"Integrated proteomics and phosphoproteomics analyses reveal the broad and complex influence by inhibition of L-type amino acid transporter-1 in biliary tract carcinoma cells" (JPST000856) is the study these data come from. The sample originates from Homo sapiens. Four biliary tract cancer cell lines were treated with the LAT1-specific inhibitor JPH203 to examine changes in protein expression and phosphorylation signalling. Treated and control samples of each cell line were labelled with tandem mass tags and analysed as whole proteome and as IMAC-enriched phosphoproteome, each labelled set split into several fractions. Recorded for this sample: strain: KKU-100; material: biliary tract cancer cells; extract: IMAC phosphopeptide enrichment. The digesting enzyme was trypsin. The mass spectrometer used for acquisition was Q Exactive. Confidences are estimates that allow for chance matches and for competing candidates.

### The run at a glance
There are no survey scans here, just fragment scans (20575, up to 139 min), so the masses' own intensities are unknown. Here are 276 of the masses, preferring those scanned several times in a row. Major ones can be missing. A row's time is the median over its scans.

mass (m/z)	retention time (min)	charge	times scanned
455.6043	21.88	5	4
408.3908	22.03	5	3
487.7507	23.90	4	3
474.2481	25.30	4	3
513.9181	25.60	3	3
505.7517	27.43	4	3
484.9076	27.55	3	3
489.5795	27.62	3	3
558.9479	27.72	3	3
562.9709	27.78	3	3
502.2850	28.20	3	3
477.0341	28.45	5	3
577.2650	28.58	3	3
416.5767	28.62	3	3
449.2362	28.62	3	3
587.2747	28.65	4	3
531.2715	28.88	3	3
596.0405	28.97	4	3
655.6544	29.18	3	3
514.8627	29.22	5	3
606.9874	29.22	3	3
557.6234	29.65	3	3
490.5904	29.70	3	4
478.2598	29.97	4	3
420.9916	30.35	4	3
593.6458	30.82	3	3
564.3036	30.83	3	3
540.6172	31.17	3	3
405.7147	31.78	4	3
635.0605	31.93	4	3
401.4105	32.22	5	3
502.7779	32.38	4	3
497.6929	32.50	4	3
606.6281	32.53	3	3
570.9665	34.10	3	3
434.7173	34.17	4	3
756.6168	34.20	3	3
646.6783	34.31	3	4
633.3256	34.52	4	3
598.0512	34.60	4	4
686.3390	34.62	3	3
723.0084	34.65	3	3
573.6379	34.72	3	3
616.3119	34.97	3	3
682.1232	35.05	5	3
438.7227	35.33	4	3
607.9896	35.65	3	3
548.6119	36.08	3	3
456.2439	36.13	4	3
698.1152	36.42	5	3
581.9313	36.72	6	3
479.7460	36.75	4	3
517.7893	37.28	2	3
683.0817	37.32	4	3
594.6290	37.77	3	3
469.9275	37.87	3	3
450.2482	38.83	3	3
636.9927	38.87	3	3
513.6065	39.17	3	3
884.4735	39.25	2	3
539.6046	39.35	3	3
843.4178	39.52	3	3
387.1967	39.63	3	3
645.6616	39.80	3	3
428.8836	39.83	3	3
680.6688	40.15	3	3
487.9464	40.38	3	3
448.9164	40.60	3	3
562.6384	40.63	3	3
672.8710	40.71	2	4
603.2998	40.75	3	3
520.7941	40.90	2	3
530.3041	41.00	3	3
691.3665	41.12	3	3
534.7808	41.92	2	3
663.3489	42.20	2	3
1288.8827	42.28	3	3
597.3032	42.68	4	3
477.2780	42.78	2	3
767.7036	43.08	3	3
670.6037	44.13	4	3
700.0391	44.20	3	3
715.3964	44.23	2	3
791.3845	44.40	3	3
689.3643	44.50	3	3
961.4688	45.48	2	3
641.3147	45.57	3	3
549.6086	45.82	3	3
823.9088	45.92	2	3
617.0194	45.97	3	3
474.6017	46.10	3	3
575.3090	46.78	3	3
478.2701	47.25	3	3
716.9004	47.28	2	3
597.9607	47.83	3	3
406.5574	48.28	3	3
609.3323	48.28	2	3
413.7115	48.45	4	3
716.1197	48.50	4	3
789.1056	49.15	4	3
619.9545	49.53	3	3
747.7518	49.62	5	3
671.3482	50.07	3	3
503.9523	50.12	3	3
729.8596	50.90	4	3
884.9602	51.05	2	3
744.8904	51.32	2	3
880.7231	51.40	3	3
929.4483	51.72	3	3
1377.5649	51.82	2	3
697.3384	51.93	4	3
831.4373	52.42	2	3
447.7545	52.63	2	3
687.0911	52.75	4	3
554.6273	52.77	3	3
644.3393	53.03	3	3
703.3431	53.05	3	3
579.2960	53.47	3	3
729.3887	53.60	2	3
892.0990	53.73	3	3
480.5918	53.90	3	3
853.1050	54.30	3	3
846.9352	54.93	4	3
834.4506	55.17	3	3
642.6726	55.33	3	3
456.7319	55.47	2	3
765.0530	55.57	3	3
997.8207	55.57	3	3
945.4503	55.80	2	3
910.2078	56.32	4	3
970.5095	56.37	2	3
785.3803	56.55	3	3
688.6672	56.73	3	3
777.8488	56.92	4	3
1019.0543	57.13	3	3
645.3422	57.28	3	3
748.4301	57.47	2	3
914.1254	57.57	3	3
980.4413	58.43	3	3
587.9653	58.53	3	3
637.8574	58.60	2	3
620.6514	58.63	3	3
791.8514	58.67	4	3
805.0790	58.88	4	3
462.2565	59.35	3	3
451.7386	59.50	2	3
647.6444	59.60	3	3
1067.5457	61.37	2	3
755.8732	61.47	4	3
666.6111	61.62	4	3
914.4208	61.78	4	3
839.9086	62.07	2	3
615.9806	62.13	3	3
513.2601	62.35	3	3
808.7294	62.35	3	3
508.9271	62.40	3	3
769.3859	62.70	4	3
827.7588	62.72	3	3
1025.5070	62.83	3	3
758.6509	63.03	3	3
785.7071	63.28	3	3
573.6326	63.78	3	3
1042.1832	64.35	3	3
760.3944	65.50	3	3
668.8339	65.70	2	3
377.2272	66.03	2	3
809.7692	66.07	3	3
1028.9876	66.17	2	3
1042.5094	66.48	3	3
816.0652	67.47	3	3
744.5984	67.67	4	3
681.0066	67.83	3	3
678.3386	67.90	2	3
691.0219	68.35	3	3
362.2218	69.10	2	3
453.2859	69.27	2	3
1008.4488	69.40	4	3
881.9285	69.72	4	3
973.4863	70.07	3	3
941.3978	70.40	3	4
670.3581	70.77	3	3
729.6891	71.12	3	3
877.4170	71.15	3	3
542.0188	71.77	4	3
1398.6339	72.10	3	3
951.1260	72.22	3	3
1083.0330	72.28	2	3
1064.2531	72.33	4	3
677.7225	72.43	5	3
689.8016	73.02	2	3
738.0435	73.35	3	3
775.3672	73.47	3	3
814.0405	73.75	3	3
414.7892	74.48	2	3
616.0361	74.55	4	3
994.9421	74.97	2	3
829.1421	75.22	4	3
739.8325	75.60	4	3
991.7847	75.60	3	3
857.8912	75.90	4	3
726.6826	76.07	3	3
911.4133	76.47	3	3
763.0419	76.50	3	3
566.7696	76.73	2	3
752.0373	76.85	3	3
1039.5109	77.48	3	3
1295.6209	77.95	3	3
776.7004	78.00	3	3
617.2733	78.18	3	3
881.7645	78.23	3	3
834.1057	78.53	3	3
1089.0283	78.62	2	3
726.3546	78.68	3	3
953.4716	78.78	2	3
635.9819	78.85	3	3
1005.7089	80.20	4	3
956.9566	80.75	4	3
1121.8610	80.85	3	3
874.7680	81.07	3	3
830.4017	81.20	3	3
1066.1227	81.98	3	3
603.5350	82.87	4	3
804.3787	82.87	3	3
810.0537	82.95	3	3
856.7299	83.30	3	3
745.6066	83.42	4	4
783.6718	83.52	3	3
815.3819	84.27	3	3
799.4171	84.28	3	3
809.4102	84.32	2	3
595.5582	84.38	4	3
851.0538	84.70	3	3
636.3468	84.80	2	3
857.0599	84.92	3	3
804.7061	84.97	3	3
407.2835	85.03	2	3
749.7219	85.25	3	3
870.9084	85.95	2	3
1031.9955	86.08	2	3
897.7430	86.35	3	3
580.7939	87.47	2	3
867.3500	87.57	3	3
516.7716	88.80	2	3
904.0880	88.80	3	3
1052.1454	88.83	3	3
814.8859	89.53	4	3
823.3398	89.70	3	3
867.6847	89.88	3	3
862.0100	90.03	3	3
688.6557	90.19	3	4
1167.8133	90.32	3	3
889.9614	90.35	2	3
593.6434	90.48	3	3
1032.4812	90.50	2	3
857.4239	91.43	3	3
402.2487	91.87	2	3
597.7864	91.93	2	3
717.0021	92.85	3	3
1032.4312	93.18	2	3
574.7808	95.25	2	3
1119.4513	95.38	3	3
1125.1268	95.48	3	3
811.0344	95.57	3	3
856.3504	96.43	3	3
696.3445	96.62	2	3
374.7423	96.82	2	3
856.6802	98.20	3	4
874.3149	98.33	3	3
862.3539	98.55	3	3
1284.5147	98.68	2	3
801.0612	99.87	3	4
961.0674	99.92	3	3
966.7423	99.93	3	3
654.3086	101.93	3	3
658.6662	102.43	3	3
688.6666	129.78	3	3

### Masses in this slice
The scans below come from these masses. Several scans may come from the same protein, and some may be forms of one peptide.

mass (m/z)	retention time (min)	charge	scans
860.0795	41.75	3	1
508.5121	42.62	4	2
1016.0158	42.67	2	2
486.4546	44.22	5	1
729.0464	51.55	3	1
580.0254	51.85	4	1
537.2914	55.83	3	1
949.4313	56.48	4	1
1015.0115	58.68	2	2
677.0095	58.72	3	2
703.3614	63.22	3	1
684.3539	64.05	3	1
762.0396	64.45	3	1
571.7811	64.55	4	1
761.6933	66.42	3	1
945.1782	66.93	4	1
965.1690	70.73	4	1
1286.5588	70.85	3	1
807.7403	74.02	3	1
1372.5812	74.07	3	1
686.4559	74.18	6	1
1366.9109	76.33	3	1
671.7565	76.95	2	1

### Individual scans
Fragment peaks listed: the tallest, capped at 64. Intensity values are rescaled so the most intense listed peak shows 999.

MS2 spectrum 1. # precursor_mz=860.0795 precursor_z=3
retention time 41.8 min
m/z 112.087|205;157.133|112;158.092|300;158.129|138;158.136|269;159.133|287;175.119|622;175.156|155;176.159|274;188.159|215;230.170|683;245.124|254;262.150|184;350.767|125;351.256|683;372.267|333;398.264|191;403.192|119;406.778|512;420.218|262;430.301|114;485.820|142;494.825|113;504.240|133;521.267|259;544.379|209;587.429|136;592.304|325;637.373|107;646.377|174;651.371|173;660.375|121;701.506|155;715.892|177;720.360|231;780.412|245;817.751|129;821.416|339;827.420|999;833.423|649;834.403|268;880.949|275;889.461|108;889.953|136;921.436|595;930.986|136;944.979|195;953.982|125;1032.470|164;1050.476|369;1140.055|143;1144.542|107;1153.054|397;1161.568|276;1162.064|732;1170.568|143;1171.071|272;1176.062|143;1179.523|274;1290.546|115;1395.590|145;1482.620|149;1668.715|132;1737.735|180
Peak identities: imm(R-NH3) 112.087 | y1-NH3 158.092 | y1 175.119 | cleaved tag 230.170 | y2-NH3 245.124 | y2 262.150 | b2 2+ 372.267 | y4-NH3 403.192 | b3-H3PO4 2+ 406.778 | y4 420.218 | y5-NH3 504.240 | y5 521.267 | b1 587.429 | y6 592.304 | b7-H3PO4 2+ 651.371 | b8-H3PO4 2+ 715.892 | y7 720.360 | b9-H3PO4 2+ 780.412 | precursor-H3PO4 3+ 827.420 | y8 834.403 | b11-H3PO4 2+ 880.949 | y9 921.436 | b12-H3PO4 2+ 944.979 | y10-H2O 1032.470 | y10 1050.476 | y11 1179.523 | y12-H2O 1290.546 | y13 1395.590 | y14 1482.620 | y15 1668.715 | y16-H3PO4 1737.735
Top hit: [TMT6plex]-K[TMT6plex]RS[Phospho]WSSEEESNQATGTSR
Certainty: 95%
Close rivals: none

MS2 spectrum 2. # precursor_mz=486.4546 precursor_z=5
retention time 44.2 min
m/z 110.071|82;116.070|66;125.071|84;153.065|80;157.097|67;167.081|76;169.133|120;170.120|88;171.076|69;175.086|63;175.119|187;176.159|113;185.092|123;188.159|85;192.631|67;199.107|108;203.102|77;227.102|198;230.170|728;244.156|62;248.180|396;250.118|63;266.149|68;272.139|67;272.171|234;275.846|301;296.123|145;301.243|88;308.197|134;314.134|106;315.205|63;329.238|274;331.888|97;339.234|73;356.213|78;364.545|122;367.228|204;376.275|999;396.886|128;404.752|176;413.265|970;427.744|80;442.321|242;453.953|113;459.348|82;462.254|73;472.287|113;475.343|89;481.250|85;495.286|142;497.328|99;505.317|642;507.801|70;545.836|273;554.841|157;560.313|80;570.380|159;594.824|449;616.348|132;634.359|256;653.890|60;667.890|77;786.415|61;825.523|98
Peak identities: cleaved tag 230.170 | y2-H2O 2+ 244.156 | int SPE-H2O 296.123 | int SPE 314.134 | b3 2+ 315.205 | y1 376.275 | b5-H3PO4 2+ 413.265 | b5 2+ 462.254 | y2 505.317 | b8-H3PO4 2+ 554.841 | b7 2+ 560.313 | b8-H2O 2+ 594.824 | y3-H2O 616.348 | y3 634.359 | b10-H3PO4 2+ 667.890 | b5-H3PO4 825.523
Top hit: [TMT6plex]-RSRLT[Phospho]PVSPESSSTEEK[TMT6plex]
Certainty: 95%
Close rivals: none

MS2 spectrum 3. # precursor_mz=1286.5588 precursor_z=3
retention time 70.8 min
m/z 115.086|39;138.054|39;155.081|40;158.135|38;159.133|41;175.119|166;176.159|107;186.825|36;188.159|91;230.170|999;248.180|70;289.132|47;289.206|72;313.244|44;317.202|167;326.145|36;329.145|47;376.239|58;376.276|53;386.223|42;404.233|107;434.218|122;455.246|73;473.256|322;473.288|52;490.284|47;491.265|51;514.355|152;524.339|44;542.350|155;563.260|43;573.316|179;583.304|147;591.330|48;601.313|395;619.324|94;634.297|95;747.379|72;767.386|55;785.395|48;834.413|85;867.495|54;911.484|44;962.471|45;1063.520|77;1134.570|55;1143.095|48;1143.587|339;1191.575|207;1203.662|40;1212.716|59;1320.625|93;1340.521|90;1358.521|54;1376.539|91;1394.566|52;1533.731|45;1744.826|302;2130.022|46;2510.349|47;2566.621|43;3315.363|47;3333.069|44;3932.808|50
Peak identities: int PG 155.081 | y1 175.119 | cleaved tag 230.170 | y2-NH3 289.132 | a1 289.206 | b1 317.202 | int PGGN 326.145 | int AEQ 329.145 | a2 376.239 | b2-H2O 386.223 | b2 404.233 | y3 434.218 | b3-H2O 473.256 | b3 491.265 | int PSK[TMT6plex]-H2O 524.339 | int PSK[TMT6plex] 542.350 | y4 563.260 | a4 591.330 | b4-H2O 601.313 | b4 619.324 | y5 634.297 | y6 747.379 | b6-H3PO4 785.395 | y7 834.413 | y8 962.471 | y9 1063.520 | y20 2+ 1143.587 | y11 1191.575 | y12 1320.625 | y14 1533.731 | y17 1744.826
Top hit: [TMT6plex]-SSSQPS[Phospho]SC[Carbamidomethyl]C[Carbamidomethyl]S[Phospho]DPSK[TMT6plex]PGGNVEGATQSLAEQMR
Certainty: 40%
Close rivals: [TMT6plex]-SSSQPS[Phospho]S[Phospho]C[Carbamidomethyl]C[Carbamidomethyl]SDPSK[TMT6plex]PGGNVEGATQSLAEQMR [40%]; [TMT6plex]-SSSQPSS[Phospho]C[Carbamidomethyl]C[Carbamidomethyl]S[Phospho]DPSK[TMT6plex]PGGNVEGATQSLAEQMR [15%]; [TMT6plex]-SSSQPS[Phospho]SC[Carbamidomethyl]C[Carbamidomethyl]SDPS[Phospho]K[TMT6plex]PGGNVEGATQSLAEQMR [5%]
Too few site-determining ions to place the modification firmly.

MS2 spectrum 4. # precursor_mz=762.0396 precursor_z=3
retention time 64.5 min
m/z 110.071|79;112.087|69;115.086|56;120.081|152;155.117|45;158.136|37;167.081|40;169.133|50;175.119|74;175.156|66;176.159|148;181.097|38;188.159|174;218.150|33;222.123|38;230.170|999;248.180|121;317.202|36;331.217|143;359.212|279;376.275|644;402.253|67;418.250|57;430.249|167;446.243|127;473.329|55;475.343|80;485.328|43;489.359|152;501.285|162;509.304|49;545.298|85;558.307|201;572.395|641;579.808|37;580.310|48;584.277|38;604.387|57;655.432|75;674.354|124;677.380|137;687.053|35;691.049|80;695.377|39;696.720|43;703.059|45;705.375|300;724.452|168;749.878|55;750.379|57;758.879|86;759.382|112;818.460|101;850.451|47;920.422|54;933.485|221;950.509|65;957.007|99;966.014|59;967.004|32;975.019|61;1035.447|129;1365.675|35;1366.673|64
Peak identities: imm(R-NH3) 112.087 | imm(F) 120.081 | cleaved tag 230.170 | a1 331.217 | b1 359.212 | y1 376.275 | a2 402.253 | b2 430.249 | y2 475.343 | b3 501.285 | b8 2+ 545.298 | b4 558.307 | y3 572.395 | b9-H3PO4 2+ 579.808 | b9-H3PO4 2+ isotope 580.310 | y4-H3PO4 655.432 | a5 677.380 | b5 705.375 | b6 818.460 | b7 933.485
Top hit: [TMT6plex]-EAAGFLDRS[Phospho]TSST[Phospho]PVK[TMT6plex]
Certainty: 50%
Close rivals: [TMT6plex]-EAAGFLDRSTSS[Phospho]T[Phospho]PVK[TMT6plex] [15%]; [TMT6plex]-EAAGFLDRSTS[Phospho]ST[Phospho]PVK[TMT6plex] [10%]; [TMT6plex]-EAAGFLDRST[Phospho]SST[Phospho]PVK[TMT6plex] [10%]
Too few site-determining ions to place the modification firmly.

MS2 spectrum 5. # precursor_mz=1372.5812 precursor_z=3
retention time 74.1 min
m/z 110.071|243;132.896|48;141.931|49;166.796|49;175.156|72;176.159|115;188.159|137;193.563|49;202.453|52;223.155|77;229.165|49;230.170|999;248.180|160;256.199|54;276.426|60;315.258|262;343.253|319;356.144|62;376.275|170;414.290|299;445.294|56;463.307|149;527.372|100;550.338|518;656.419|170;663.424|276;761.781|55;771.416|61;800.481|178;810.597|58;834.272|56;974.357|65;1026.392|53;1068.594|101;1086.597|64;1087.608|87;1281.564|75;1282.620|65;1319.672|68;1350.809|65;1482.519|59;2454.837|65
Peak identities: imm(H) 110.071 | cleaved tag 230.170 | a1 315.258 | b1 343.253 | int PEE 356.144 | y1 376.275 | b2 414.290 | y2-H2O 445.294 | y2 463.307 | b3 527.372 | y3 550.338 | b4 656.419 | y4 663.424 | y5 800.481 | b8-NH3 1068.594 | y7 1087.608
Top hit: [TMT6plex]-IALESEGRPEEQM[Oxidation]ES[Phospho]DNC[Carbamidomethyl]S[Phospho]GGDDDWTHLSSK[TMT6plex] isolated at M+2
Certainty: 45%
Close rivals: [TMT6plex]-IALES[Phospho]EGRPEEQM[Oxidation]ESDNC[Carbamidomethyl]S[Phospho]GGDDDWTHLSSK[TMT6plex] isolated at M+2 [20%]; [TMT6plex]-IALES[Phospho]EGRPEEQM[Oxidation]ES[Phospho]DNC[Carbamidomethyl]SGGDDDWTHLSSK[TMT6plex] isolated at M+2 [15%]
Too few site-determining ions to place the modification firmly.

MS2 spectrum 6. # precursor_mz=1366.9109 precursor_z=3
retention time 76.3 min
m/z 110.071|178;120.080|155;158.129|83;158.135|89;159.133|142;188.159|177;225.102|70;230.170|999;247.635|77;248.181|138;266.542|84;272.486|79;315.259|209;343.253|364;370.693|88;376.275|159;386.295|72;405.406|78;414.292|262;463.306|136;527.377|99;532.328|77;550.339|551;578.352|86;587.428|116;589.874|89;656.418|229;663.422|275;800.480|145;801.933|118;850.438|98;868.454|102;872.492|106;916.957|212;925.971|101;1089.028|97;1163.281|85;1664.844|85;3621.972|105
Peak identities: imm(H) 110.071 | cleaved tag 230.170 | a1 315.259 | b1 343.253 | y1 376.275 | a2 386.295 | b2 414.292 | y2 463.306 | b3 527.377 | y3-H2O 532.328 | y3 550.339 | b4 656.418 | y4 663.422 | y5 800.480 | b13 2+ 850.438 | b6 872.492
Top hit: [TMT6plex]-IALESEGRPEEQMES[Phospho]DNC[Carbamidomethyl]SGGDDDWT[Phospho]HLSSK[TMT6plex] isolated at M+1
Certainty: 30%
Close rivals: [TMT6plex]-IALESEGRPEEQMES[Phospho]DNC[Carbamidomethyl]S[Phospho]GGDDDWTHLSSK[TMT6plex] isolated at M+1 [30%]; [TMT6plex]-IALESEGRPEEQMESDNC[Carbamidomethyl]S[Phospho]GGDDDWT[Phospho]HLSSK[TMT6plex] isolated at M+1 [20%]
Too few site-determining ions to place the modification firmly.

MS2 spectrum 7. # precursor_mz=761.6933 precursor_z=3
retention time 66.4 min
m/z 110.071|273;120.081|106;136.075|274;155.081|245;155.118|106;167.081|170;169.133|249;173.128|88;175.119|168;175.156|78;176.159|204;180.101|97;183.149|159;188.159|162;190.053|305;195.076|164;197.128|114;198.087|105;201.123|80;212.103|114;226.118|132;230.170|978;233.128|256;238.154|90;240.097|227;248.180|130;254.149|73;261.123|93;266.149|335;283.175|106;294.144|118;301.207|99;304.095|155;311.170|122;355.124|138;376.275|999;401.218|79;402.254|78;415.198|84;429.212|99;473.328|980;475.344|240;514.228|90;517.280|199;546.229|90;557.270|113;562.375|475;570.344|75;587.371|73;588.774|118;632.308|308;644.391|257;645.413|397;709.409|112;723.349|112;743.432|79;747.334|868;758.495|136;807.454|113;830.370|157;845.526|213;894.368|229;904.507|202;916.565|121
Peak identities: imm(Y) 136.075 | b1 190.053 | int PGA 226.118 | cleaved tag 230.170 | b2-CH4SO 240.097 | b2 304.095 | int NPV 311.170 | y1 376.275 | y2 473.328 | y3-NH3 570.344 | y3 587.371 | y4 644.391 | y5 807.454 | y6 904.507
Top hit: [Acetyl]-M[Oxidation]NPVYS[Phospho]PVQPGAPYGNPK[TMT6plex]
Certainty: 75%
Close rivals: [Acetyl]-M[Oxidation]NPVY[Phospho]SPVQPGAPYGNPK[TMT6plex] [15%]
Too few site-determining ions to place the modification firmly.

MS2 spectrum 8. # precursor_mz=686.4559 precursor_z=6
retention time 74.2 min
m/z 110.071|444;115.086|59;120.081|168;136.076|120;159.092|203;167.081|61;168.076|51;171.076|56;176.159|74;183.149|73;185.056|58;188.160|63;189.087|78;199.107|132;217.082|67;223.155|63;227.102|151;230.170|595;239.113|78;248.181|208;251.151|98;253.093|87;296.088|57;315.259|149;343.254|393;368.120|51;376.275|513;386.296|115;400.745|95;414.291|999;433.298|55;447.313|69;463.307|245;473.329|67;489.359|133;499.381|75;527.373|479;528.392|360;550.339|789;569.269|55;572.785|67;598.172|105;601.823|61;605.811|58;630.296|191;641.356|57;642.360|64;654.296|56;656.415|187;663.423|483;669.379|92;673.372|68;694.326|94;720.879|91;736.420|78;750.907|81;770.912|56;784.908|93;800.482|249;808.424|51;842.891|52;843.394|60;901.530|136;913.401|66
Peak identities: imm(H) 110.071 | imm(W) 159.092 | int ES-CO 189.087 | int PE-CO 199.107 | int ES 217.082 | y2-H2O 2+ 223.155 | int PE 227.102 | cleaved tag 230.170 | int TH 239.113 | int HL 251.151 | a1 315.259 | b1 343.254 | y1 376.275 | a2 386.296 | y5 2+ 400.745 | b2 414.291 | y2 463.307 | a3 499.381 | b3 527.373 | y3 550.339 | y8 2+ 601.823 | b4 656.415 | y4 663.423 | b11 2+ 720.879 | b12 2+ 784.908 | y5 800.482 | y6 901.530
Top hit: [TMT6plex]-IALESEGRPEEQM[Oxidation]ES[Phospho]DNC[Carbamidomethyl]S[Phospho]GGDDDWTHLSSK[TMT6plex]
Certainty: 70%
Close rivals: [TMT6plex]-IALES[Phospho]EGRPEEQM[Oxidation]ES[Phospho]DNC[Carbamidomethyl]SGGDDDWTHLSSK[TMT6plex] [10%]; [TMT6plex]-IALES[Phospho]EGRPEEQM[Oxidation]ESDNC[Carbamidomethyl]S[Phospho]GGDDDWTHLSSK[TMT6plex] [10%]
Too few site-determining ions to place the modification firmly.

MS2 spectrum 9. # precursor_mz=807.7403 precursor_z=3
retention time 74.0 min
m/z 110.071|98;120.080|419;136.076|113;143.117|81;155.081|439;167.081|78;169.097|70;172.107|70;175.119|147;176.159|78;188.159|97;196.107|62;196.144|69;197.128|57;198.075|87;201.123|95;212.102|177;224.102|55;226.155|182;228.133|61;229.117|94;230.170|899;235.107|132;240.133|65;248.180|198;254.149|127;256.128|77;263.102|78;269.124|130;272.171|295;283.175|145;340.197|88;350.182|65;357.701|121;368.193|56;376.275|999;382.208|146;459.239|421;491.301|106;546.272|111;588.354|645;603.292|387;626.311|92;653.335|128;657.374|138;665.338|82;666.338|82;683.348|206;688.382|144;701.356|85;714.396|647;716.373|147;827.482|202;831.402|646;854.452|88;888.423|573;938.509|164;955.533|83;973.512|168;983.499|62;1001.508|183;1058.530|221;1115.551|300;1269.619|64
Peak identities: int GP 155.081 | int LD-CO 201.123 | int GGP 212.102 | int VQ 228.133 | int LD 229.117 | cleaved tag 230.170 | int PGV 254.149 | int GGPG 269.124 | y5-H3PO4 2+ 357.701 | y1 376.275 | int PGVQ 382.208 | b3 459.239 | y2 491.301 | b4 546.272 | y3 588.354 | b5 603.292 | y4-H3PO4 657.374 | a6 688.382 | y5-H3PO4 714.396 | b6 716.373 | y6-H3PO4 827.482 | b7 831.402 | b8 888.423 | y7-H3PO4 955.533 | a9 973.512 | b9-H2O 983.499 | b9 1001.508 | b10 1058.530 | b11 1115.551 | b13 1269.619
Top hit: [TMT6plex]-GGDSGLDGLGGPGVQLGS[Phospho]PDK[TMT6plex]
Certainty: 99%
Close rivals: none

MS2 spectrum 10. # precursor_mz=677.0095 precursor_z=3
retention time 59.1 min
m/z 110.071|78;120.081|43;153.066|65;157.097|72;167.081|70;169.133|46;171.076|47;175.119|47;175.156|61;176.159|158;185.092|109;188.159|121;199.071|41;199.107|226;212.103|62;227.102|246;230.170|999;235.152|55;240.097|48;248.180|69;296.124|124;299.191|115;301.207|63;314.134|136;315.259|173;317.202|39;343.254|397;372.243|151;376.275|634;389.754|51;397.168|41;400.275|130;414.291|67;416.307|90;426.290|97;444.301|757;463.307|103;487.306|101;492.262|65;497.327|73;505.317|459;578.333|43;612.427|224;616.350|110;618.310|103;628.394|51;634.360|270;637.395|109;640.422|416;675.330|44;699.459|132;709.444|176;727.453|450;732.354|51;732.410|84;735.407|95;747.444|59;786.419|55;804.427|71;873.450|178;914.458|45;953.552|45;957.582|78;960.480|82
Peak identities: int SP-CO 157.097 | int SP-H2O 167.081 | int SP 185.092 | int TP 199.107 | int PE 227.102 | cleaved tag 230.170 | int SPE-H2O 296.124 | int SPE 314.134 | a1 315.259 | b1 343.254 | y1 376.275 | a2 416.307 | b2-H2O 426.290 | b2 444.301 | y2-H2O 487.306 | y2 505.317 | a4 612.427 | y3-H2O 616.350 | y3 634.360 | b4 640.422 | a5 699.459 | b5-H2O 709.444 | b5 727.453 | y4 735.407 | y5-H3PO4 804.427 | b7 953.552
Top hit: [TMT6plex]-LTPVSPESSS[Phospho]TEEK[TMT6plex]
Certainty: 40%
Close rivals: [TMT6plex]-LTPVSPES[Phospho]SSTEEK[TMT6plex] [30%]; [TMT6plex]-LTPVSPESS[Phospho]STEEK[TMT6plex] [25%]
Too few site-determining ions to place the modification firmly.

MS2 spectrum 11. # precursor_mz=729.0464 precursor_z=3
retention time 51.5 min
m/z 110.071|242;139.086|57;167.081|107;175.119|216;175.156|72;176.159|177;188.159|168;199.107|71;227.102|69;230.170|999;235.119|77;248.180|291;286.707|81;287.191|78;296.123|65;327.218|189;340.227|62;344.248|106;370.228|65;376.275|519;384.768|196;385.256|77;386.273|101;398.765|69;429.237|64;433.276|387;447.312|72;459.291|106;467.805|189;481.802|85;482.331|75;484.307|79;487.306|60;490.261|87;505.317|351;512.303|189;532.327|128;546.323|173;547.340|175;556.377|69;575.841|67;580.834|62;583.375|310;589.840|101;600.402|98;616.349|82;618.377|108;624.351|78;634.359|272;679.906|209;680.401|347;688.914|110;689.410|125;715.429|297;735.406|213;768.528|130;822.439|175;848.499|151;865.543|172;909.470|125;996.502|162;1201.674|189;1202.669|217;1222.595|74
Compared with scan 2, the neutral mass is about 243.12 Da lighter. Shared peaks include scan 2's y1, y2 and y3.
Peak identities: cleaved tag 230.170 | b4-H2O 2+ 340.227 | y1 376.275 | b1 386.273 | b5 2+ 398.765 | b6-H3PO4 2+ 433.276 | b7-H3PO4 2+ 481.802 | b2-NH3 482.331 | y2-H2O 487.306 | y2 505.317 | b8-H3PO4 2+ 546.323 | b3-NH3 583.375 | b9-H3PO4 2+ 589.840 | b3 600.402 | y3-H2O 616.349 | y3 634.359 | y4 735.406 | y5 822.439 | b6-H3PO4 865.543 | y6 909.470 | y7 996.502 | y9 1222.595
Top hit: [TMT6plex]-RLTPVS[Phospho]PESSSTEEK[TMT6plex]
Certainty: 99%
Close rivals: none

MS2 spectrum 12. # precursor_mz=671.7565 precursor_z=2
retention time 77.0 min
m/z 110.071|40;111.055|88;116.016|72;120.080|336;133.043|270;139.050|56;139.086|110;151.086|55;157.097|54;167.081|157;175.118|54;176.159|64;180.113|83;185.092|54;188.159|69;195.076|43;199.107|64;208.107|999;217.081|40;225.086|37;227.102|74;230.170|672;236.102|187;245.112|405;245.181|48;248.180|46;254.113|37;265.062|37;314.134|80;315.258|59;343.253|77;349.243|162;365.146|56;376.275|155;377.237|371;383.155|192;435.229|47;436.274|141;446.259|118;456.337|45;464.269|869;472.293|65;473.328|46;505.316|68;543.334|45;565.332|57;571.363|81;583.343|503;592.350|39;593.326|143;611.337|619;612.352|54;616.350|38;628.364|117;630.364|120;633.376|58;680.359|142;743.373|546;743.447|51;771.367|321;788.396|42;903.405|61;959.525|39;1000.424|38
Peak identities: imm(F) 120.080 | imm(C(cam)) 133.043 | y2-H2O 227.102 | cleaved tag 230.170 | y2 245.112 | y3-H3PO4 314.134 | a1 349.243 | b1 377.237 | a2 436.274 | b2-H2O 446.259 | b2 464.269 | a3 583.343 | b3-H2O 593.326 | b3 611.337 | a4 743.373 | b4 771.367 | b6-H3PO4 1000.424
Top hit: [TMT6plex]-FSFC[Carbamidomethyl]C[Carbamidomethyl]S[Phospho]PE
Certainty: 99%
Close rivals: none

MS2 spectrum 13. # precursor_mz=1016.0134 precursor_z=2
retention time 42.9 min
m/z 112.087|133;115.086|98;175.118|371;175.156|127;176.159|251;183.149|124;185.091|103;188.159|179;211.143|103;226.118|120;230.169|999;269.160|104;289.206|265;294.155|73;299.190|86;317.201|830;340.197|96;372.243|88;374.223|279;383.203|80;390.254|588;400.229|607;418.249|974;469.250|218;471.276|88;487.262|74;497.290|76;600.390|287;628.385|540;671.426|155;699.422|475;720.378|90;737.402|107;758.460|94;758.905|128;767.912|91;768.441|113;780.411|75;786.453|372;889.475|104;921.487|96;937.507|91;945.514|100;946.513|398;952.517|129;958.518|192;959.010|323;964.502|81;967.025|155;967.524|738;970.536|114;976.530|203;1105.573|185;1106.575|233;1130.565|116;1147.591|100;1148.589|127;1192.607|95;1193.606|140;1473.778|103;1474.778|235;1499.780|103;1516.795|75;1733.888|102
Peak identities: imm(R-NH3) 112.087 | y1 175.118 | int PL-CO 183.149 | int SP 185.091 | int PL 211.143 | int PQ 226.118 | cleaved tag 230.169 | a1 289.206 | b1 317.201 | y3-NH3 383.203 | a2 390.254 | y3 400.229 | b2 418.249 | y4-H2O 469.250 | y4 487.262 | b3-H2O 497.290 | a4 600.390 | b4 628.385 | a5 671.426 | b5 699.422 | a6 758.460 | b6-H2O 768.441 | y7-NH3 780.411 | b6 786.453 | precursor-H3PO4 2+ 967.025 | b8 970.536 | y11-H3PO4 1147.591 | y11-H3PO4 isotope 1148.589
Top hit: [TMT6plex]-STPLASPSPS[Phospho]PGRSPQR
Certainty: 45%
Close rivals: [TMT6plex]-STPLASPS[Phospho]PSPGRSPQR [40%]; [TMT6plex]-STPLASPSPSPGRS[Phospho]PQR [10%]
Too few site-determining ions to place the modification firmly.

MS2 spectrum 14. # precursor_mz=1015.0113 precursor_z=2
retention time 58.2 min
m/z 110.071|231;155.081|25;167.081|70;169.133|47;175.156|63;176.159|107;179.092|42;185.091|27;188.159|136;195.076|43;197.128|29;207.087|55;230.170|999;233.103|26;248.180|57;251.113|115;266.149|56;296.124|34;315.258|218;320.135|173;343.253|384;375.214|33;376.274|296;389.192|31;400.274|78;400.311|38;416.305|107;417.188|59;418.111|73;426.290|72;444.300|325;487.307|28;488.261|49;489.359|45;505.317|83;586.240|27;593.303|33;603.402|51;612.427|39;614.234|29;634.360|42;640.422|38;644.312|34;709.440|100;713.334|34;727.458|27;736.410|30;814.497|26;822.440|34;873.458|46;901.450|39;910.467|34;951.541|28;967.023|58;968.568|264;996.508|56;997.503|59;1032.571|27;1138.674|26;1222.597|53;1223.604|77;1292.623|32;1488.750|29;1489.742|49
Against scan 11, this peptide measures about 156.11 Da lighter. The peaks in common include scan 11's y1, y2, y3, y5, y7 and y9. Shifted by that mass: that scan's b3 to 444.300 (b2 here).
Peak identities: cleaved tag 230.170 | a1 315.258 | b1 343.253 | y1 376.274 | a2 416.305 | b2-H2O 426.290 | b2 444.300 | y2-H2O 487.307 | y2 505.317 | a4 612.427 | y3 634.360 | b4 640.422 | b5-H3PO4 709.440 | y5 822.440 | y7 996.508 | y7 isotope 997.503 | y9 1222.597 | y9 isotope 1223.604
Top hit: [TMT6plex]-LTPVS[Phospho]PESSSTEEK[TMT6plex]
Certainty: 99%
Close rivals: none

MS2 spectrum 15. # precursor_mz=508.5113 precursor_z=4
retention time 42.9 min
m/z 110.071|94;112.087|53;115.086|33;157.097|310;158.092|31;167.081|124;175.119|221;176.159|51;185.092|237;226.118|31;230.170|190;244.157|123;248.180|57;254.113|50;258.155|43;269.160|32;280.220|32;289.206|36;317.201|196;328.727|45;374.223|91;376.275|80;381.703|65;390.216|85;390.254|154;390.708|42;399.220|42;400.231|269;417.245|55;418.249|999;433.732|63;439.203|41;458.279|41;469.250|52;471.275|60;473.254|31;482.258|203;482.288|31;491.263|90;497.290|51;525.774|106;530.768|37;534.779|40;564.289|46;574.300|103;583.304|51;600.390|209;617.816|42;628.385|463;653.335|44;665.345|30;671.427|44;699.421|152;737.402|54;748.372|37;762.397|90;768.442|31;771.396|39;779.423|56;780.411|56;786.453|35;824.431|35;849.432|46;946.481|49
Peak identities: imm(R-NH3) 112.087 | int SP-CO 157.097 | y1-NH3 158.092 | int SP-H2O 167.081 | y1 175.119 | int SP 185.092 | int PQ 226.118 | cleaved tag 230.170 | a1 289.206 | b1 317.201 | y7-H3PO4 2+ 390.216 | a2 390.254 | y3 400.231 | b2 418.249 | y8-H3PO4 2+ 433.732 | y7 2+ 439.203 | y4-H3PO4 469.250 | y9-H3PO4 2+ 482.258 | b3-H2O 497.290 | y10-H3PO4 2+ 525.774 | y11-H3PO4 2+ 574.300 | a4 600.390 | y12-H3PO4 2+ 617.816 | b4 628.385 | y13-H3PO4 2+ 653.335 | a5 671.427 | b5 699.421 | b6-H2O 768.442 | y7-H3PO4 779.423 | b6 786.453
Top hit: [TMT6plex]-STPLASPSPSPGRS[Phospho]PQR
Certainty: 90%
Close rivals: [TMT6plex]-STPLASPSPS[Phospho]PGRSPQR [5%]
Too few site-determining ions to place the modification firmly.

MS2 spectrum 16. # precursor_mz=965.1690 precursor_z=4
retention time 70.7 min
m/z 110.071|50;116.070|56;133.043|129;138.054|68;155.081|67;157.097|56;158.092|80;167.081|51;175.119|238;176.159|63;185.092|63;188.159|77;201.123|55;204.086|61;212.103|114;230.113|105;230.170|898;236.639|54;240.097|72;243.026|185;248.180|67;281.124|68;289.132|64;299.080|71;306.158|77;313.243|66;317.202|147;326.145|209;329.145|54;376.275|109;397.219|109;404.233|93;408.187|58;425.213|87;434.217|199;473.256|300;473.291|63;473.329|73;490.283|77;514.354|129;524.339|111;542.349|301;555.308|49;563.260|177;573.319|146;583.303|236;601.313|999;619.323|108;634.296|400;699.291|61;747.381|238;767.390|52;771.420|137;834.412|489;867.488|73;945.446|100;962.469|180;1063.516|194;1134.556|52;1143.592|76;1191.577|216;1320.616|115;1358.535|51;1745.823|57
Peak identities: imm(C(cam)) 133.043 | int PG 155.081 | int PS-CO 157.097 | y1-NH3 158.092 | int PS-H2O 167.081 | y1 175.119 | int PS 185.092 | int SL 201.123 | int PGG 212.103 | int TQ 230.113 | cleaved tag 230.170 | y2-NH3 289.132 | y2 306.158 | b1 317.202 | int PGGN 326.145 | int AEQ 329.145 | b2 404.233 | int PGGNV 425.213 | y3 434.217 | b3-H3PO4 473.256 | int PSK[TMT6plex]-H2O 524.339 | int PSK[TMT6plex] 542.349 | y4 563.260 | b4-H3PO4 601.313 | y5 634.296 | b4 699.291 | y6 747.381 | y7 834.412 | y8-NH3 945.446 | y8 962.469 | y9 1063.516 | y10 1134.556 | y20 2+ 1143.592 | y11 1191.577 | y12 1320.616
Top hit: [TMT6plex]-SSS[Phospho]QPS[Phospho]SC[Carbamidomethyl]C[Carbamidomethyl]SDPSK[TMT6plex]PGGNVEGATQSLAEQMR
Certainty: 30%
Close rivals: [TMT6plex]-SSS[Phospho]QPSS[Phospho]C[Carbamidomethyl]C[Carbamidomethyl]SDPSK[TMT6plex]PGGNVEGATQSLAEQMR [25%]; [TMT6plex]-SSS[Phospho]QPSSC[Carbamidomethyl]C[Carbamidomethyl]S[Phospho]DPSK[TMT6plex]PGGNVEGATQSLAEQMR [20%]; [TMT6plex]-SSSQPS[Phospho]S[Phospho]C[Carbamidomethyl]C[Carbamidomethyl]SDPSK[TMT6plex]PGGNVEGATQSLAEQMR [5%]
Too few site-determining ions to place the modification firmly.

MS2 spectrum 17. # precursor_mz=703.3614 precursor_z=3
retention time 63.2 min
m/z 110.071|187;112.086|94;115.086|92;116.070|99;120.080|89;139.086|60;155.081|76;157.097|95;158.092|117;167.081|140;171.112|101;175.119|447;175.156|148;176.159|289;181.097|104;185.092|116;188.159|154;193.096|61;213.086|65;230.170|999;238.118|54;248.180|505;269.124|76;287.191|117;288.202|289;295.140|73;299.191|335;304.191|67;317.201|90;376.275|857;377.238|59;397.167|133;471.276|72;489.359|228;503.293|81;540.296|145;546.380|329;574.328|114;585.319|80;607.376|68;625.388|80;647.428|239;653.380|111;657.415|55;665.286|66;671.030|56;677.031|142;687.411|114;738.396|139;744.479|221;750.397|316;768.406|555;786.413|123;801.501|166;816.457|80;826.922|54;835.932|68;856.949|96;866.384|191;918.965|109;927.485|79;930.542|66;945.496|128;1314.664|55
Peak identities: cleaved tag 230.170 | b1 287.191 | y1 376.275 | b3 471.276 | y2 489.359 | b4-H3PO4 540.296 | y3 546.380 | y4 647.428 | b5-H3PO4 653.380 | y5 744.479 | b6-H3PO4 768.406 | y6 801.501 | b6 866.384 | y7 930.542
Top hit: [TMT6plex]-GPSS[Phospho]LDPSQEGPTGLK[TMT6plex]
Certainty: 95%
Close rivals: none

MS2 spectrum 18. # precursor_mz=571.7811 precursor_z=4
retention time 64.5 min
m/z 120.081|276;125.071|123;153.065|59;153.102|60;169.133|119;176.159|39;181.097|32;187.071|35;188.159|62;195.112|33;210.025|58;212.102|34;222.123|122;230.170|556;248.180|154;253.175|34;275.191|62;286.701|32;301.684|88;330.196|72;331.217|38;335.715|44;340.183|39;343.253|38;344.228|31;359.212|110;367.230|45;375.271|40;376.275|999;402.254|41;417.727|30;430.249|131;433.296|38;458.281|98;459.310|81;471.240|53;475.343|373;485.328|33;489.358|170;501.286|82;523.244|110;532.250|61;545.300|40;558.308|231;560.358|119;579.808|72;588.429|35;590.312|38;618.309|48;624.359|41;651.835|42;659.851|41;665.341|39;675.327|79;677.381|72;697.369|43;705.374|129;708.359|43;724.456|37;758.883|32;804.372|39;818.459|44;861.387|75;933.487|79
Peak identities: imm(F) 120.081 | cleaved tag 230.170 | y3 2+ 286.701 | a1 331.217 | b1 359.212 | y1 376.275 | a2 402.254 | b2 430.249 | y2 475.343 | b3 501.286 | b8 2+ 545.300 | b4 558.308 | b9-H3PO4 2+ 579.808 | a5 677.381 | b5 705.374 | b6 818.459 | b7 933.487
Top hit: [TMT6plex]-EAAGFLDRS[Phospho]TSST[Phospho]PVK[TMT6plex]
Certainty: 25%
Close rivals: [TMT6plex]-EAAGFLDRS[Phospho]TSS[Phospho]TPVK[TMT6plex] [15%]; [TMT6plex]-EAAGFLDRS[Phospho]TS[Phospho]STPVK[TMT6plex] [10%]; [TMT6plex]-EAAGFLDRSTSS[Phospho]T[Phospho]PVK[TMT6plex] [10%]
Too few site-determining ions to place the modification firmly.

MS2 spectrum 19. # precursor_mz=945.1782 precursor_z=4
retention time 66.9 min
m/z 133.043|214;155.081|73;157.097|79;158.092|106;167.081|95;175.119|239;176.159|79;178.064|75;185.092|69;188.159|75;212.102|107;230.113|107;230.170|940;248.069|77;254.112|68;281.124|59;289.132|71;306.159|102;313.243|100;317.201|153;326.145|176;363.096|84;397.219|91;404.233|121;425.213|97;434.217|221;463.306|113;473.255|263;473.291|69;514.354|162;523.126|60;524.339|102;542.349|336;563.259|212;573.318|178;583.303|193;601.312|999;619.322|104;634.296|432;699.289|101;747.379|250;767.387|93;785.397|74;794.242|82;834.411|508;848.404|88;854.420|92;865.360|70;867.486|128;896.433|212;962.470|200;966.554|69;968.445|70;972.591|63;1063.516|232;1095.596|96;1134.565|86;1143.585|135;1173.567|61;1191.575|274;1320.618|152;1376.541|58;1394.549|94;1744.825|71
Peak identities: imm(C(cam)) 133.043 | int PG 155.081 | int PS-CO 157.097 | y1-NH3 158.092 | int PS-H2O 167.081 | y1 175.119 | int PS 185.092 | int PGG 212.102 | int TQ 230.113 | cleaved tag 230.170 | int SC[Carbamidomethyl] 248.069 | y2-NH3 289.132 | y2 306.159 | b1 317.201 | int PGGN 326.145 | int C[Carbamidomethyl]SD 363.096 | b2 404.233 | int PGGNV 425.213 | y3 434.217 | b3-H3PO4 473.255 | int C[Carbamidomethyl]C[Carbamidomethyl]SD 523.126 | int PSK[TMT6plex]-H2O 524.339 | int PSK[TMT6plex] 542.349 | y4 563.259 | b4-H3PO4 601.312 | y5 634.296 | b4 699.289 | y6 747.379 | b6-H3PO4 785.397 | y7 834.411 | b6-H2O 865.360 | y8 962.470 | b14-H3PO4 2+ 968.445 | y9 1063.516 | y20 2+ 1143.585 | y11-H2O 1173.567 | y11 1191.575 | y12 1320.618 | b11-H3PO4 1394.549 | y17 1744.825
Top hit: [TMT6plex]-SSS[Phospho]QPSSC[Carbamidomethyl]C[Carbamidomethyl]SDPSK[TMT6plex]PGGNVEGATQSLAEQMR
Certainty: 90%
Close rivals: [TMT6plex]-SSSQPS[Phospho]SC[Carbamidomethyl]C[Carbamidomethyl]SDPSK[TMT6plex]PGGNVEGATQSLAEQMR [5%]
Too few site-determining ions to place the modification firmly.

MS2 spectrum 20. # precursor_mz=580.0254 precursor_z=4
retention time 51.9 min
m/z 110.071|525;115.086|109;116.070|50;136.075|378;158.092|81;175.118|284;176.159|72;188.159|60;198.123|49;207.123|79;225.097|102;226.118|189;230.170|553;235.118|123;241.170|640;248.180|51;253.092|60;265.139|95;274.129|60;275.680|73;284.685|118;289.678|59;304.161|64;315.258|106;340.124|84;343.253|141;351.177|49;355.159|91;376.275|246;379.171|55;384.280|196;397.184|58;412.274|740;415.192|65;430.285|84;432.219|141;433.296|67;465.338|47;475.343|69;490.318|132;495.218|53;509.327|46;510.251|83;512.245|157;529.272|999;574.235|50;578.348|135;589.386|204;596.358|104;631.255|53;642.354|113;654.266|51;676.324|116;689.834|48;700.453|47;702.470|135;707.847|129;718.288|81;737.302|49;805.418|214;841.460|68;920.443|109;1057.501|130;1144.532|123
Peak identities: imm(H) 110.071 | imm(Y) 136.075 | y1-NH3 158.092 | y1 175.118 | int PQ-CO 198.123 | int PH-CO 207.123 | int HS 225.097 | int PQ 226.118 | cleaved tag 230.170 | int PH 235.118 | int HD 253.092 | y4 2+ 265.139 | y2 304.161 | a1 315.258 | int SHD 340.124 | b1 343.253 | int PQE 355.159 | int SGPH 379.171 | b2-H3PO4 412.274 | y3-NH3 415.192 | y3 432.219 | b3-H3PO4 509.327 | b2 510.251 | y4-NH3 512.245 | y4 529.272 | int PHSHD 574.235 | b4-H3PO4 596.358 | y5 642.354 | b4-H2O 676.324 | b12-H3PO4 2+ 707.847 | int PHSHDY 737.302 | y6 805.418 | b7-H3PO4 841.460 | y7 920.443 | y8 1057.501 | y9 1144.532
Top hit: [TMT6plex]-LS[Phospho]PSTSGPHSHDYLPQER
Certainty: 98%
Close rivals: none

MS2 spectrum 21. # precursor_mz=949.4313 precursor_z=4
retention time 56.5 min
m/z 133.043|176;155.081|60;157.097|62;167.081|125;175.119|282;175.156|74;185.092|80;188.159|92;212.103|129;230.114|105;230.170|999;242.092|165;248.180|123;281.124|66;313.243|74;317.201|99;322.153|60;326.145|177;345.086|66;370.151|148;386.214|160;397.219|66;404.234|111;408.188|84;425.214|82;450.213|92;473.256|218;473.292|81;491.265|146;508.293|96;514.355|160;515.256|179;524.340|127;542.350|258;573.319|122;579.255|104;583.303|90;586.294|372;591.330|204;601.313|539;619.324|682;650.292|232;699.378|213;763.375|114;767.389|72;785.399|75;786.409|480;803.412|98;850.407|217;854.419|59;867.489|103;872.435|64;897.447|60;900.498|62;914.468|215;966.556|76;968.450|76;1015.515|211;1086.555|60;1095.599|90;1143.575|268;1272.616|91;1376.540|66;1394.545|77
Peak identities: imm(C(cam)) 133.043 | y1 175.119 | int PGG 212.103 | int GAT 230.114 | cleaved tag 230.170 | y4-H2O 2+ 281.124 | b1 317.201 | y2 322.153 | int PGGN 326.145 | y3-CH4SO 386.214 | b2 404.234 | int PGGNV 425.214 | y3 450.213 | b3-H2O 473.256 | b3 491.265 | y4-CH4SO 515.256 | int PSK[TMT6plex]-H2O 524.340 | int PSK[TMT6plex] 542.350 | y4 579.255 | y5-CH4SO 586.294 | a4 591.330 | b4-H2O 601.313 | b4 619.324 | y5 650.292 | y6-CH4SO 699.378 | y6 763.375 | b6-H2O 785.399 | y7-CH4SO 786.409 | b6 803.412 | y7 850.407 | b7-H3PO4 872.435 | y8-CH4SO 914.468 | b14-H3PO4 2+ 968.450 | y9-CH4SO 1015.515 | y10-CH4SO 1086.555 | y11-CH4SO 1143.575 | y12-CH4SO 1272.616 | b11-H3PO4 1394.545
Top hit: [TMT6plex]-SSSQPSS[Phospho]C[Carbamidomethyl]C[Carbamidomethyl]SDPSK[TMT6plex]PGGNVEGATQSLAEQM[Oxidation]R isolated at M+1
Certainty: 40%
Close rivals: [TMT6plex]-SSSQPSSC[Carbamidomethyl]C[Carbamidomethyl]S[Phospho]DPSK[TMT6plex]PGGNVEGATQSLAEQM[Oxidation]R isolated at M+1 [30%]; [TMT6plex]-SSSQPSSC[Carbamidomethyl]C[Carbamidomethyl]SDPS[Phospho]K[TMT6plex]PGGNVEGATQSLAEQM[Oxidation]R isolated at M+1 [10%]; [TMT6plex]-SSSQPS[Phospho]SC[Carbamidomethyl]C[Carbamidomethyl]SDPSK[TMT6plex]PGGNVEGATQSLAEQM[Oxidation]R isolated at M+1 [5%]
Too few site-determining ions to place the modification firmly.

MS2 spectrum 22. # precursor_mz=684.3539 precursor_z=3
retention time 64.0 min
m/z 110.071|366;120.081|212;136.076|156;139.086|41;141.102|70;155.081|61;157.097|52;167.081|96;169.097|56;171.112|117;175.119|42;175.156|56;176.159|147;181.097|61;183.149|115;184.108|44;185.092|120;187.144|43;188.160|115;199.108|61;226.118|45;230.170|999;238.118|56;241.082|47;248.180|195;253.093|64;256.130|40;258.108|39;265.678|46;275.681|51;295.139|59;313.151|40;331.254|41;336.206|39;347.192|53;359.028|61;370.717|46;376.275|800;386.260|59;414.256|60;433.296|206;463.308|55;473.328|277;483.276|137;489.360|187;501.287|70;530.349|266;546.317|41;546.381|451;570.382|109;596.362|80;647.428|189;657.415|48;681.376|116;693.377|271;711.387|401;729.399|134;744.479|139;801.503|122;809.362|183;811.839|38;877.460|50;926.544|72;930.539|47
Relative to scan 17, this peptide measures about 57.02 Da lighter. Shared peaks include scan 17's y1, y2, y3, y4, y5, y6 and y7. Shifted by that mass: that scan's b3 to 414.256 (b2 here), b6 to 809.362 (b5 here).
Peak identities: cleaved tag 230.170 | int GPT-H2O 238.118 | int GPT 256.130 | int PSQ-H2O 295.139 | int PSQ 313.151 | y1 376.275 | a2 386.260 | b2 414.256 | b3-H3PO4 483.276 | y2 489.360 | y3 546.381 | b4-H3PO4 596.362 | y4 647.428 | b5-H3PO4 711.387 | y5 744.479 | y6 801.503 | b5 809.362 | y7 930.539
Top hit: [TMT6plex]-PSS[Phospho]LDPSQEGPTGLK[TMT6plex]
Certainty: 90%
Close rivals: [TMT6plex]-PSSLDPS[Phospho]QEGPTGLK[TMT6plex] [5%]
Too few site-determining ions to place the modification firmly.

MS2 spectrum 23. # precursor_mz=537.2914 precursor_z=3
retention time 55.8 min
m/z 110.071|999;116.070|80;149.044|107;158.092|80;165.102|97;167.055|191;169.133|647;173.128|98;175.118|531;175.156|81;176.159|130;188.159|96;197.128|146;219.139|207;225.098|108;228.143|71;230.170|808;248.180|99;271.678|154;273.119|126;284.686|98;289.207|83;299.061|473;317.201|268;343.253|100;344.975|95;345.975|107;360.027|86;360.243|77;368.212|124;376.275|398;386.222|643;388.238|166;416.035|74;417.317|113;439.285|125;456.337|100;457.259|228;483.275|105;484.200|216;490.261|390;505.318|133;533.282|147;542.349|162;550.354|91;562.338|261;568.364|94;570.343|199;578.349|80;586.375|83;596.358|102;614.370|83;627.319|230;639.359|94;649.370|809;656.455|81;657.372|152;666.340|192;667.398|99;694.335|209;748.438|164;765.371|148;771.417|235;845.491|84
Peak identities: cleaved tag 230.170 | a1 289.207 | b1 317.201 | y1 376.275 | b2-H3PO4 386.222 | b3-H3PO4 483.275 | b2 484.200 | y2 505.318 | y3 562.338 | b4-H3PO4 596.358 | y4 649.370 | a4 666.340 | b5-H3PO4 667.398 | b4 694.335 | y5 748.438 | b5 765.371 | y6 845.491
Top hit: [TMT6plex]-SS[Phospho]PLAPVSGEK[TMT6plex]
Certainty: 99%
Close rivals: none

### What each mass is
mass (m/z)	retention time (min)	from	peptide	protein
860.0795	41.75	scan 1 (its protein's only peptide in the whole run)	[TMT6plex]-K[TMT6plex]RS[Phospho]WSSEEESNQATGTSR	FBH1 (rests on one peptide)
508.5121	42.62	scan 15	[TMT6plex]-STPLASPSPSPGRS[Phospho]PQR (site uncertain)	AHCTF1
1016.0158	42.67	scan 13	[TMT6plex]-STPLASPSPS[Phospho]PGRSPQR (site uncertain)	AHCTF1
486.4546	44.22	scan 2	[TMT6plex]-RSRLT[Phospho]PVSPESSSTEEK[TMT6plex]	SQSTM1
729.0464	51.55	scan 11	[TMT6plex]-RLTPVS[Phospho]PESSSTEEK[TMT6plex]	SQSTM1
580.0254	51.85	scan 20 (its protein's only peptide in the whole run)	[TMT6plex]-LS[Phospho]PSTSGPHSHDYLPQER	MOV10 (rests on one peptide)
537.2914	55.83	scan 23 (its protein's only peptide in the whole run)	[TMT6plex]-SS[Phospho]PLAPVSGEK[TMT6plex]	LMF2 (rests on one peptide)
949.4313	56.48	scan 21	[TMT6plex]-SSSQPSS[Phospho]C[Carbamidomethyl]C[Carbamidomethyl]SDPSK[TMT6plex]PGGNVEGATQSLAEQM[Oxidation]R isolated at M+1 (site uncertain)	SQSTM1
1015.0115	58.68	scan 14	[TMT6plex]-LTPVS[Phospho]PESSSTEEK[TMT6plex]	SQSTM1
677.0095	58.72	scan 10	[TMT6plex]-LTPVSPESSS[Phospho]TEEK[TMT6plex] (site uncertain)	SQSTM1
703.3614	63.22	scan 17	[TMT6plex]-GPSS[Phospho]LDPSQEGPTGLK[TMT6plex]	SQSTM1
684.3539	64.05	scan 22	[TMT6plex]-PSS[Phospho]LDPSQEGPTGLK[TMT6plex] (site uncertain)	SQSTM1
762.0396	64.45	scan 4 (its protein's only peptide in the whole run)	[TMT6plex]-EAAGFLDRS[Phospho]TSST[Phospho]PVK[TMT6plex] (site uncertain)	KAT14 (rests on one peptide)
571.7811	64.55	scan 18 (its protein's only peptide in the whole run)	[TMT6plex]-EAAGFLDRS[Phospho]TSST[Phospho]PVK[TMT6plex] (only a guess)	KAT14, if the peptide is right (rests on one peptide)
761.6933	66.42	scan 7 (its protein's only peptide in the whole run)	[Acetyl]-M[Oxidation]NPVYS[Phospho]PVQPGAPYGNPK[TMT6plex] (site uncertain)	FAM168A (rests on one peptide)
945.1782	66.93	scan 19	[TMT6plex]-SSS[Phospho]QPSSC[Carbamidomethyl]C[Carbamidomethyl]SDPSK[TMT6plex]PGGNVEGATQSLAEQMR (site uncertain)	SQSTM1
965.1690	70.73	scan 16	[TMT6plex]-SSS[Phospho]QPS[Phospho]SC[Carbamidomethyl]C[Carbamidomethyl]SDPSK[TMT6plex]PGGNVEGATQSLAEQMR (site uncertain)	SQSTM1
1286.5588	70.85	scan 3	[TMT6plex]-SSSQPS[Phospho]SC[Carbamidomethyl]C[Carbamidomethyl]S[Phospho]DPSK[TMT6plex]PGGNVEGATQSLAEQMR (site uncertain)	SQSTM1
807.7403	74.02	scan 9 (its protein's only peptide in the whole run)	[TMT6plex]-GGDSGLDGLGGPGVQLGS[Phospho]PDK[TMT6plex]	PYGO1 (rests on one peptide)
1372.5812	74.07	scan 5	[TMT6plex]-IALESEGRPEEQM[Oxidation]ES[Phospho]DNC[Carbamidomethyl]S[Phospho]GGDDDWTHLSSK[TMT6plex] isolated at M+2 (only a guess)	SQSTM1, if the peptide is right
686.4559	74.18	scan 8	[TMT6plex]-IALESEGRPEEQM[Oxidation]ES[Phospho]DNC[Carbamidomethyl]S[Phospho]GGDDDWTHLSSK[TMT6plex] (site uncertain)	SQSTM1
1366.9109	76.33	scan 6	[TMT6plex]-IALESEGRPEEQMES[Phospho]DNC[Carbamidomethyl]SGGDDDWT[Phospho]HLSSK[TMT6plex] isolated at M+1 (site uncertain)	SQSTM1
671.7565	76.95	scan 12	[TMT6plex]-FSFC[Carbamidomethyl]C[Carbamidomethyl]S[Phospho]PE	SQSTM1

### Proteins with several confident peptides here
- Scans 2, 3, 6, 8, 10, 11, 12, 14, 16, 17, 19, 21 and 22: 8 peptides of Sequestosome-1 (SQSTM1, Q13501). These scans cover residues 23-30, 265-312, 314-344 and 363-378 of its 440 residues. Scan 5 may belong here too.